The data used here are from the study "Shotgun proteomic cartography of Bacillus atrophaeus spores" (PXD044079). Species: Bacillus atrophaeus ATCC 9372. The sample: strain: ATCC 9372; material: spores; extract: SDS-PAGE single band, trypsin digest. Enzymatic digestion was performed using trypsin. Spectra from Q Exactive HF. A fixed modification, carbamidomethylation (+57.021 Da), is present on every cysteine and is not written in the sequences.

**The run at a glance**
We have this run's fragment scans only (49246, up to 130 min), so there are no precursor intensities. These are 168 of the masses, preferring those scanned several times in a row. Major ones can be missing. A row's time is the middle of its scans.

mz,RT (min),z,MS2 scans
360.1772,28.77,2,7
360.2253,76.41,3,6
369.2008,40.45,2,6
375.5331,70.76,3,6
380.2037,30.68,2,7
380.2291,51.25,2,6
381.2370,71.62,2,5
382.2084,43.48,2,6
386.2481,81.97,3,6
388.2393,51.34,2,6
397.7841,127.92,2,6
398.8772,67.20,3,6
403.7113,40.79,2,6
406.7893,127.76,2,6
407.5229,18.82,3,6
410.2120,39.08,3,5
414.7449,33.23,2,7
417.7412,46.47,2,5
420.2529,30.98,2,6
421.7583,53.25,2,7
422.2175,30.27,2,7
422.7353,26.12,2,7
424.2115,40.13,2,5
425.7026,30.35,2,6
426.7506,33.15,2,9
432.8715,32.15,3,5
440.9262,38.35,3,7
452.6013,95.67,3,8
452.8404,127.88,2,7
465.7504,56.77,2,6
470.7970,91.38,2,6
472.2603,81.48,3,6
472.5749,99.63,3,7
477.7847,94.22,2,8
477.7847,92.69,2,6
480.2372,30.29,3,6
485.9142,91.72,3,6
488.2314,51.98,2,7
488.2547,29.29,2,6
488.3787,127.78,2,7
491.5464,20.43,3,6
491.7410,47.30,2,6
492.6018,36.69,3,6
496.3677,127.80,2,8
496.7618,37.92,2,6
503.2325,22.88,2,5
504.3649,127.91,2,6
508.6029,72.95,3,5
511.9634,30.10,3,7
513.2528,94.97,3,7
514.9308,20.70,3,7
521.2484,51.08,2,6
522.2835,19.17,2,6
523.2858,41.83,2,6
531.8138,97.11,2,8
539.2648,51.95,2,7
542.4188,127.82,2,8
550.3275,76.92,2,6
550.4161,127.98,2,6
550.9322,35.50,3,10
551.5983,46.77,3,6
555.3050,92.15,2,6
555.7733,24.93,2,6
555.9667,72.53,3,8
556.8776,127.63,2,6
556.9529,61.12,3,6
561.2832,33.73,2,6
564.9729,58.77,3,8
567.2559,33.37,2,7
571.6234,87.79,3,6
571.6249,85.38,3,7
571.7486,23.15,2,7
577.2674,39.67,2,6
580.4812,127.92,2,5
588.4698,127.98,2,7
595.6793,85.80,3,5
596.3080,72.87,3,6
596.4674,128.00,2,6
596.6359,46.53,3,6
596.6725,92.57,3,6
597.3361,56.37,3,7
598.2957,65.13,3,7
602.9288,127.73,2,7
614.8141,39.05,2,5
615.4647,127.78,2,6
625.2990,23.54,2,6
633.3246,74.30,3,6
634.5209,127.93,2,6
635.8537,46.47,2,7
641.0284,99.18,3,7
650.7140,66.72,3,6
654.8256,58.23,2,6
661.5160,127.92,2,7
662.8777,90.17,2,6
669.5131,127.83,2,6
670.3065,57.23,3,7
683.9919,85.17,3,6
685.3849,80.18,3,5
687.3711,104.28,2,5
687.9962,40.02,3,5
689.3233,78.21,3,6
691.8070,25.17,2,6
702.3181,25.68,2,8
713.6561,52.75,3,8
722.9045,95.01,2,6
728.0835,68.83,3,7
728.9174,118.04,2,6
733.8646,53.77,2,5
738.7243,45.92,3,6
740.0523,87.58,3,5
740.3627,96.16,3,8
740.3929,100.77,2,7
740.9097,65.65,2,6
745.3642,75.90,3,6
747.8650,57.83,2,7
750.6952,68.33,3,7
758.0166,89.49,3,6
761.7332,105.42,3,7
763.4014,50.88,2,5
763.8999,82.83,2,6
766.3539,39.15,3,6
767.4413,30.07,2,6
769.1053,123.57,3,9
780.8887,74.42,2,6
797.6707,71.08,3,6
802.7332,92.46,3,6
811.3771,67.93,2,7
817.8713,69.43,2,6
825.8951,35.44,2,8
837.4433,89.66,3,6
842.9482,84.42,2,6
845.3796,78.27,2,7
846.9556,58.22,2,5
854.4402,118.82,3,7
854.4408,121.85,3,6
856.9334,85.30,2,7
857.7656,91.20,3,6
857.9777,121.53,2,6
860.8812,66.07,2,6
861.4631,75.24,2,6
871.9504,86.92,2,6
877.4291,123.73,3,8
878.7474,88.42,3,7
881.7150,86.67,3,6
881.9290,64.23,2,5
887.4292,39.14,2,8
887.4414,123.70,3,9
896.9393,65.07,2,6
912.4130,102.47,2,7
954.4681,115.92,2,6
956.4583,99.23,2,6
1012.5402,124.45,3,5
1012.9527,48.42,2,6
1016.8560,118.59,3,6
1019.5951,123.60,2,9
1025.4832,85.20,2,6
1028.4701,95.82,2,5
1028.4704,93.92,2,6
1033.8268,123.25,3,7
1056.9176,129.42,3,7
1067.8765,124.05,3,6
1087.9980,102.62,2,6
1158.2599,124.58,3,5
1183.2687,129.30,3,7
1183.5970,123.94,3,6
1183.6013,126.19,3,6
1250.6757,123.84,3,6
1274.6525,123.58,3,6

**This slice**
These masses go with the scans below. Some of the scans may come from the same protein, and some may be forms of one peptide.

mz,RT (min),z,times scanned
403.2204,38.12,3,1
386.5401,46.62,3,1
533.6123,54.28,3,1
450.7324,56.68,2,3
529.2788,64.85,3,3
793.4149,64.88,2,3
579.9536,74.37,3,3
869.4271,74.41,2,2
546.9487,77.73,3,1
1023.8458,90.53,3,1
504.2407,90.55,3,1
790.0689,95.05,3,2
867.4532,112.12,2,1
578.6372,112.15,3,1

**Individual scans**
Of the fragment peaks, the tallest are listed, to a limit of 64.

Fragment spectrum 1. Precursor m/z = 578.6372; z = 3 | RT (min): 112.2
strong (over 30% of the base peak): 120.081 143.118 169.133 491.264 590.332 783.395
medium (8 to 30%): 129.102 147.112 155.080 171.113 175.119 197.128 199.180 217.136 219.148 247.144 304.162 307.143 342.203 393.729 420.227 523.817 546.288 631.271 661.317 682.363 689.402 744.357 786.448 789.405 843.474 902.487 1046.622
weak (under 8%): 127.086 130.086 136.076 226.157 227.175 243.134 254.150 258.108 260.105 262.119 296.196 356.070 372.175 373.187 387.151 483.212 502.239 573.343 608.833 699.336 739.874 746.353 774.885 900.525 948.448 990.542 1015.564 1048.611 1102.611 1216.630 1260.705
Putative peptide: LMQEEIFGPVVALCK (almost certain)
Interpreted peaks: immonium F = 120.08, int. GP-CO = 127.09, y1-H2O = 129.10, y1-NH3 = 130.09, y1 = 147.11, int. GP = 155.08, int. PV-CO = 169.13, int. PV = 197.13, a2 = 217.14, int. EI = 243.13, int. GPV = 254.15, int. QE = 258.11, int. MQ = 260.11, int. PVV = 296.20, y2 = 307.14, int. EEI = 372.18, b3 = 373.19, int. QEE = 387.15, y7 2+ = 393.73, y3 = 420.23, y4 = 491.26, y5 = 590.33, b5 = 631.27, y6 = 689.40, b6 = 744.36, y7 = 786.45, y8 = 843.47, b8 = 948.45, y9 = 990.54
Probably mixed in: GISDFNSILKDIEER (3+, m/z 579.30): b2 = 171.11, y1 = 175.12, y2 = 304.16, y4 = 546.29, y5 = 661.32, y6 = 789.41, y7 = 902.49, y9 = 1102.61

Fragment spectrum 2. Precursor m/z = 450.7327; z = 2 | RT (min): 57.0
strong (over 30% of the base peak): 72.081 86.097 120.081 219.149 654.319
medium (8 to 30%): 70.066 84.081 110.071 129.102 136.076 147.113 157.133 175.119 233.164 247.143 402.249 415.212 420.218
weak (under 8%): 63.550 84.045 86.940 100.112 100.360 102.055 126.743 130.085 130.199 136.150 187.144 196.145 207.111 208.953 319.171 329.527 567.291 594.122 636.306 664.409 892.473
Putative peptide: FVSFTGSR (almost certain)
Interpreted peaks: immonium V = 72.08, immonium F = 120.08, y1 = 175.12, a2 = 219.15, b2 = 247.14, y3 = 319.17, y4 = 420.22, y5 = 567.29, y6-H2O = 636.31, y6 = 654.32

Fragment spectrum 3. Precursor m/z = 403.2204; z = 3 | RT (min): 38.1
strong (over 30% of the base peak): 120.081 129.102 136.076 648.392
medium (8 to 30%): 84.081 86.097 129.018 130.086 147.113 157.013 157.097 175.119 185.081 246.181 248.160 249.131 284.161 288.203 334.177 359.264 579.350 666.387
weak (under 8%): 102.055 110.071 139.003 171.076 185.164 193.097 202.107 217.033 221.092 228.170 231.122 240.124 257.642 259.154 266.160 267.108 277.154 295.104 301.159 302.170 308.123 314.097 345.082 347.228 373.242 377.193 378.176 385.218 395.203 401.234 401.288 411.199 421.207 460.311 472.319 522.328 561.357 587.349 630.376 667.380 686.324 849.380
Putative peptide: KHEFSGYLVK (almost certain)
Interpreted peaks: immonium K-NH3 = 84.08, immonium L/I = 86.10, immonium E = 102.06, immonium H = 110.07, immonium F = 120.08, y1-H2O = 129.10, y1-NH3 = 130.09, immonium Y = 136.08, y1 = 147.11, y2-H2O = 228.17, y2 = 246.18, b2-NH3 = 249.13, b2 = 266.16, int. SGY = 308.12, int. GYL = 334.18, y3 = 359.26, b3-H2O = 377.19, b3-NH3 = 378.18, b3 = 395.20, int. SGYL = 421.21, y4 = 522.33, y5 = 579.35, y6 = 666.39, b6 = 686.32, b7 = 849.38
Probably mixed in: GVSTLVTK (2+, m/z 402.74): b2 = 157.10, y2 = 248.16, y3 = 347.23, y4 = 460.31, y5 = 561.36, y6 = 648.39

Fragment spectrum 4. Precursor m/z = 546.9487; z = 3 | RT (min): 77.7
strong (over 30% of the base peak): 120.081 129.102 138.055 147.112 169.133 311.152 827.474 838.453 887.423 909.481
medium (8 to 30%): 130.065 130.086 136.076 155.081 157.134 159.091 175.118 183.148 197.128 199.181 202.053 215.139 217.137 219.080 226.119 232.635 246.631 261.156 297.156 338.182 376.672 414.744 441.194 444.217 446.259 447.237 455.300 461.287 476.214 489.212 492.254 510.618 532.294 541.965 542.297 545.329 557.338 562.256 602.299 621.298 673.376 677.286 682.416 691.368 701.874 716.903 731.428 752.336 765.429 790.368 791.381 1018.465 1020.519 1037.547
Putative peptide: AM[Oxidation]QAALQAFETWKK (almost certain)
Interpreted peaks: immonium F = 120.08, y1-H2O = 129.10, y1-NH3 = 130.09, y1 = 147.11, b2-CH4SO = 155.08, immonium W = 159.09, b2 = 219.08, y3 = 461.29, int. QAFE = 476.21, b5 = 489.21, b6 = 602.30, y5-H2O = 673.38, y5 = 691.37, y12-H2O 2+ = 701.87, y6 = 838.45, y7 = 909.48, y8-NH3 = 1020.52, y8 = 1037.55
Probably mixed in: GKGIVLNEPSVVALDK (3+, m/z 546.99): y4 = 446.26, b5 = 455.30, y5 = 545.33, y7 = 731.43

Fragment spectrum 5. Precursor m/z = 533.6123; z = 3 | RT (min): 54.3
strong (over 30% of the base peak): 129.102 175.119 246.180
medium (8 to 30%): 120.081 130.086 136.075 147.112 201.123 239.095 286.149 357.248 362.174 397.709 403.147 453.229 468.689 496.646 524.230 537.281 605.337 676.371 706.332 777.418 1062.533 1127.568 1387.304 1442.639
Putative peptide: KVDGHEGVTAMIDVK (almost certain)
Interpreted peaks: y1-H2O = 129.10, y1-NH3 = 130.09, y1 = 147.11, y2 = 246.18, b7 2+ = 362.17, b9-H2O 2+ = 453.23, b5 = 537.28, y5 = 605.34, y6 = 676.37, y7 = 777.42, y10 = 1062.53

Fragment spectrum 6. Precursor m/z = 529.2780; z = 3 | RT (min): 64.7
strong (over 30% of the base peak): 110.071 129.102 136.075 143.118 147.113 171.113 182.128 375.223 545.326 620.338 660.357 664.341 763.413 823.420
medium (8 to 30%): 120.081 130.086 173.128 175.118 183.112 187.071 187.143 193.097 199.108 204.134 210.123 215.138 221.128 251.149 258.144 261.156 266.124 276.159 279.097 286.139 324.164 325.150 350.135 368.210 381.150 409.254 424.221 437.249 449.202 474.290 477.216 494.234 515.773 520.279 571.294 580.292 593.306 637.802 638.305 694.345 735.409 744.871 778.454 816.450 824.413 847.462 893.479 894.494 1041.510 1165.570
Putative peptide: AVIHQDVYDAVVEK (almost certain)
Interpreted peaks: immonium H = 110.07, y1-H2O = 129.10, y1-NH3 = 130.09, immonium Y = 136.08, a2 = 143.12, y1 = 147.11, b2 = 171.11, int. DA = 187.07, int. IH = 251.15, y2-H2O = 258.14, int. HQ = 266.12, y2 = 276.16, int. YD = 279.10, int. DAV = 286.14, b6-NH3 2+ = 324.16, int. YDA = 350.14, y3 = 375.22, int. HQD = 381.15, int. VYDA = 449.20, y4 = 474.29, int. IHQD = 494.23, y5 = 545.33, y6 = 660.36, b6 = 664.34, b7 = 763.41, y7 = 823.42, b9 = 1041.51, y10 = 1165.57

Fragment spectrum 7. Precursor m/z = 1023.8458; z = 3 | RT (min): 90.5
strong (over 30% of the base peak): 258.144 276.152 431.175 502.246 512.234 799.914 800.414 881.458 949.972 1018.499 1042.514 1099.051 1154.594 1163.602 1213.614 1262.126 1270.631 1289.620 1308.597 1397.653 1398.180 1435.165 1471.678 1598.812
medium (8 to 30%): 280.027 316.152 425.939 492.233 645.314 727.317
Putative peptide: SLDDVNTQLGQHYPLVINGERVETDEK (highly likely)
Interpreted peaks: y2-H2O = 258.14, y2 = 276.15, b3 = 316.15, b4 = 431.18, y4 = 492.23, b5-H2O = 512.23, y11 2+ = 645.31, b7-H2O = 727.32, y14 2+ = 799.91, y14 2+ 13C = 800.41, y15 2+ = 881.46, y16 2+ = 949.97, y18 2+ = 1042.51, y19 2+ = 1099.05, y20-NH3 2+ = 1154.59, y21 2+ = 1213.61, y22-NH3 2+ = 1262.13, y22 2+ = 1270.63, y11 = 1289.62, b12 = 1308.60, b25 2+ = 1397.65, y25 2+ = 1435.17, b13 = 1471.68, y14 = 1598.81

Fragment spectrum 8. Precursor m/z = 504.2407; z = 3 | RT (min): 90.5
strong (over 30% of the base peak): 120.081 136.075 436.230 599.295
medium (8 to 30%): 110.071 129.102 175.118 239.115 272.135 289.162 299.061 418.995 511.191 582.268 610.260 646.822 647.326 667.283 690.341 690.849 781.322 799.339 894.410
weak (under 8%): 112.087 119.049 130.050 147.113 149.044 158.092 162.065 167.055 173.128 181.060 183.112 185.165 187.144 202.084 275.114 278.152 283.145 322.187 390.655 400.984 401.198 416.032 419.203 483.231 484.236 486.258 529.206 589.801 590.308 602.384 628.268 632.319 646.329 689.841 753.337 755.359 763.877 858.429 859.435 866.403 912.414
Putative peptide: EDFHVGNLYFNR (almost certain)
Interpreted peaks: immonium H = 110.07, immonium R-NH3 = 112.09, immonium F = 120.08, immonium Y = 136.08, y1-NH3 = 158.09, y1 = 175.12, y2-NH3 = 272.14, y2 = 289.16, y3-NH3 = 419.20, y3 = 436.23, b4-H2O = 511.19, b4 = 529.21, y4-NH3 = 582.27, y4 = 599.30, b5-H2O = 610.26, b5 = 628.27, b6-H2O = 667.28, b7-H2O = 781.32, b7 = 799.34, y7-NH3 = 866.40, b8-H2O = 894.41, b8 = 912.41

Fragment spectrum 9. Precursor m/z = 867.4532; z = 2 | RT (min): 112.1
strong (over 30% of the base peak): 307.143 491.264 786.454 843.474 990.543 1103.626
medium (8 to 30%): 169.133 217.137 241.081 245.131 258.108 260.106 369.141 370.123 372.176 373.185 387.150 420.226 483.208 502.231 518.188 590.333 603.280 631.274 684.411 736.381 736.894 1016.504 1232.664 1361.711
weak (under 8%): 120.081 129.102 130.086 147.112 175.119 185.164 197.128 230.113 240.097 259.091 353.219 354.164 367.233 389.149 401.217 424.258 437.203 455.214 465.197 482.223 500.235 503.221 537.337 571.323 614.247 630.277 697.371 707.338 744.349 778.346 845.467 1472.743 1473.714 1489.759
Same neutral mass as scan 1, in a different charge state and at about the same time. Shared peaks include that scan's y1, y2, y3, y4, y5, y7, y8 and y9.
Putative peptide: LMQEEIFGPVVALCK (almost certain)
Interpreted peaks: immonium F = 120.08, y1-H2O = 129.10, y1-NH3 = 130.09, y1 = 147.11, int. PV-CO = 169.13, int. PV = 197.13, a2 = 217.14, int. QE-CO = 230.11, int. QE-H2O = 240.10, int. EE-H2O = 241.08, b2 = 245.13, int. QE = 258.11, int. EE = 259.09, int. MQ = 260.11, y2 = 307.14, int. GPVV = 353.22, int. EEI-H2O = 354.16, int. PVVA = 367.23, int. QEE-H2O = 369.14, int. EEI = 372.18, b3 = 373.19, int. QEE = 387.15, int. MQE = 389.15, int. FGPV = 401.22, y3 = 420.23, y4 = 491.26, int. QEEI = 500.24, b4 = 502.23, int. MQEE = 518.19, y5 = 590.33, a5 = 603.28, b5-NH3 = 614.25, b5 = 631.27, y13-H2O 2+ = 736.38, y7 = 786.45, y8 = 843.47, y9 = 990.54, y10 = 1103.63, y11 = 1232.66, y12 = 1361.71, y13-NH3 = 1472.74, y13 = 1489.76

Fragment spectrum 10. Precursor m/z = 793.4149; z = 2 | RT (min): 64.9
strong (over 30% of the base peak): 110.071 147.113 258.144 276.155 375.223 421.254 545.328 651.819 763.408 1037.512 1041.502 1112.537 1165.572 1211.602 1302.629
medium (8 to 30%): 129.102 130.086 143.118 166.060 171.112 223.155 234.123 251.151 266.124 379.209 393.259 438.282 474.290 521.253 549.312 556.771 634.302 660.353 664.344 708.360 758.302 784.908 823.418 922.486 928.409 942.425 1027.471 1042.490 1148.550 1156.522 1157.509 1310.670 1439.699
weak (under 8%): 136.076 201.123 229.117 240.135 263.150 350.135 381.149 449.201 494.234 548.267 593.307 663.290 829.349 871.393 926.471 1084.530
The same neutral mass as scan 6, at another charge and at about the same time. Recurring here: that scan's y1, y2, y3, y4, y5, y6, y7 and y10.
Putative peptide: AVIHQDVYDAVVEK (almost certain)
Interpreted peaks: immonium H = 110.07, y1-H2O = 129.10, y1-NH3 = 130.09, immonium Y = 136.08, a2 = 143.12, y1 = 147.11, b2 = 171.11, int. VE-CO = 201.12, int. IH-CO = 223.16, int. VE = 229.12, int. IH = 251.15, y2-H2O = 258.14, int. HQ = 266.12, y2 = 276.16, int. YDA = 350.14, y3 = 375.22, int. IHQ = 379.21, int. HQD = 381.15, a4 = 393.26, b4 = 421.25, int. VYDA = 449.20, y4 = 474.29, int. IHQD = 494.23, b9 2+ = 521.25, y5 = 545.33, b5 = 549.31, b10 2+ = 556.77, y11 2+ = 651.82, y6 = 660.35, b6 = 664.34, y12 2+ = 708.36, b7 = 763.41, y7 = 823.42, y8 = 922.49, b8 = 926.47, y9 = 1037.51, b9 = 1041.50, b10 = 1112.54, y10-NH3 = 1148.55, y10 = 1165.57, b11 = 1211.60, y11 = 1302.63, b12 = 1310.67

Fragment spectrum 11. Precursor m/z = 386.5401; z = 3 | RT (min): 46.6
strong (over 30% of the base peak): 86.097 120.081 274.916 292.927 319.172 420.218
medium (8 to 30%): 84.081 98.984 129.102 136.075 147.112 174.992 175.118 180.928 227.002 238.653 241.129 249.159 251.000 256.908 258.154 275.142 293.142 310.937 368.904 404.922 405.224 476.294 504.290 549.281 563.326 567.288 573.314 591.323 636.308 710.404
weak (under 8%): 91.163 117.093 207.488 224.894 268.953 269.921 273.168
Relative to scan 2, this peptide measures about 257.15 Da heavier. Recurring here: that scan's y1, y3, y4 and y5. Shifted by that mass: that scan's b2 to 504.29 (b4 here).
Putative peptide: TRFVSFTGSR (almost certain)
Interpreted peaks: immonium F = 120.08, y1 = 175.12, b2-NH3 = 241.13, b2 = 258.15, y5-H2O 2+ = 275.14, y3 = 319.17, b3 = 405.22, y4 = 420.22, a4 = 476.29, b4 = 504.29, y5-H2O = 549.28, a5 = 563.33, y5 = 567.29, b5-H2O = 573.31, b5 = 591.32, y6-H2O = 636.31

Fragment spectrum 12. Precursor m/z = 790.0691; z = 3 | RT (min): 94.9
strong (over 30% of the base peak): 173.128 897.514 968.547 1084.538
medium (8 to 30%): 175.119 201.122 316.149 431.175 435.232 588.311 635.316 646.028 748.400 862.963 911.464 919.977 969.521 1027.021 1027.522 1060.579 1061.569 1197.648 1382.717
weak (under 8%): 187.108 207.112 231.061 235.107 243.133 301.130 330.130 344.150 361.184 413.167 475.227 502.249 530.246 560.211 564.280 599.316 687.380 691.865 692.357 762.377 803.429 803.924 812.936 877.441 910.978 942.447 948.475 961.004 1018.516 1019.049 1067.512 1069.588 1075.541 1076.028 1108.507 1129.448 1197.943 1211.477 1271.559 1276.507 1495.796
Relative to scan 7, the neutral mass is about 701.33 Da lighter. Shared peaks include scan 7's b3 and b4. Moved by the same mass, divided by the ion's charge: that scan's y16 2+ to 599.32 (y10 2+ here), y18 2+ to 691.87 (y12 2+ here), y19 2+ to 748.40 (y13 2+ here), y21 2+ to 862.96 (y15 2+ here), y22 2+ to 919.98 (y16 2+ here).
Putative peptide: SLDDVNTQLGQHYPLVINGER (almost certain)
Interpreted peaks: a2 = 173.13, y1 = 175.12, b2 = 201.12, int. DD = 231.06, int. HY = 301.13, b3 = 316.15, int. DDV = 330.13, y3-NH3 = 344.15, y3 = 361.18, b4-H2O = 413.17, b4 = 431.18, y4 = 475.23, a5 = 502.25, b5 = 530.25, y5 = 588.31, y10 2+ = 599.32, y6 = 687.38, y12 2+ = 691.87, y13 2+ = 748.40, y14-H2O 2+ = 803.43, y14-NH3 2+ = 803.92, y15 2+ = 862.96, y8 = 897.51, y16-H2O 2+ = 910.98, y16-NH3 2+ = 911.46, y16 2+ = 919.98, y17-NH3 2+ = 961.00, y17 2+ = 969.52, y18-NH3 2+ = 1018.52, y18 2+ = 1027.02, y18 2+ 13C = 1027.52, y9 = 1060.58, y19-H2O 2+ = 1075.54, y19-NH3 2+ = 1076.03, y19 2+ = 1084.54, y10 = 1197.65, y12 = 1382.72, y13 = 1495.80

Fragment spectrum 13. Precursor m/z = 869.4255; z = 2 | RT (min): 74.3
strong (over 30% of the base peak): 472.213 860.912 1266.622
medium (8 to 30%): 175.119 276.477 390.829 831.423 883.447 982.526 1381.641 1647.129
Putative peptide: AREDFHVGNLYFNR (highly likely)
Interpreted peaks: y1 = 175.12, b4 = 472.21, p-NH3 2+ = 860.91, y7 = 883.45, y8 = 982.53, y10 = 1266.62, y11 = 1381.64

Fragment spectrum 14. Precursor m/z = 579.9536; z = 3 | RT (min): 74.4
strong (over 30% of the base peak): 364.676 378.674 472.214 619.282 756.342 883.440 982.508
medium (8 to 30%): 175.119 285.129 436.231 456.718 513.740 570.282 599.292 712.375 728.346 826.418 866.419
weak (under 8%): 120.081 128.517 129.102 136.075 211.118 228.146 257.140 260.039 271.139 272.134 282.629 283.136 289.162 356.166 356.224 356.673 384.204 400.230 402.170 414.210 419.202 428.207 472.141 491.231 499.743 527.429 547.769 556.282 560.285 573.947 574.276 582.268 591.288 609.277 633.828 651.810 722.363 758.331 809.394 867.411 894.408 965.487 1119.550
The same neutral mass as scan 13, at another charge and at about the same time. Recurring here: scan 13's b4, y1, y7 and y8.
Putative peptide: AREDFHVGNLYFNR (almost certain)
Interpreted peaks: immonium F = 120.08, immonium Y = 136.08, y1 = 175.12, b2-NH3 = 211.12, b2 = 228.15, int. VGN = 271.14, y2-NH3 = 272.13, y2 = 289.16, b6 2+ = 378.67, int. FHV = 384.20, y3-NH3 = 419.20, b7 2+ = 428.21, y3 = 436.23, b8 2+ = 456.72, b4 = 472.21, b9 2+ = 513.74, y9 2+ = 560.29, b10 2+ = 570.28, p-H2O 3+ = 573.95, p-NH3 3+ = 574.28, y4-NH3 = 582.27, a5 = 591.29, y4 = 599.29, b5 = 619.28, b11 2+ = 651.81, y5 = 712.38, a6 = 728.35, b6 = 756.34, y6-NH3 = 809.39, y6 = 826.42, y7-NH3 = 866.42, y7 = 883.44, y8-NH3 = 965.49, y8 = 982.51

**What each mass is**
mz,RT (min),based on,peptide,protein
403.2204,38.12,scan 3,KHEFSGYLVK,rocA
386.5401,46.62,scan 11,TRFVSFTGSR,rocA
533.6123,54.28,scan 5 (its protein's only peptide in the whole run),KVDGHEGVTAMIDVK,Transcriptional regulator (Lrp/AsnC family) protein (A0ABN3ZH44) (rests on one peptide)
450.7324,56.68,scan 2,FVSFTGSR,rocA
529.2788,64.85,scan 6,AVIHQDVYDAVVEK,rocA
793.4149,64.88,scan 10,AVIHQDVYDAVVEK,rocA
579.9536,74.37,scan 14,AREDFHVGNLYFNR,rocA
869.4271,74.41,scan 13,AREDFHVGNLYFNR,rocA
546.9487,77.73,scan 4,AM[Oxidation]QAALQAFETWKK,rocA
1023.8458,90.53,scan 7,SLDDVNTQLGQHYPLVINGERVETDEK,rocA
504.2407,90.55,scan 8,EDFHVGNLYFNR,rocA
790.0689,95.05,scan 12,SLDDVNTQLGQHYPLVINGER,rocA
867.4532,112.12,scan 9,LMQEEIFGPVVALCK,rocA
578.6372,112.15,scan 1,LMQEEIFGPVVALCK,rocA

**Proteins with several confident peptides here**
- Scans 1, 2, 3, 4, 6, 7, 8, 9, 10, 11, 12, 13 and 14: 10 peptides of 1-pyrroline-5-carboxylate dehydrogenase (rocA, A0ABM5LUC8). These scans cover residues 25-51, 78-91, 112-121, 251-260, 326-339, 412-426 and 459-472 of its 515 residues.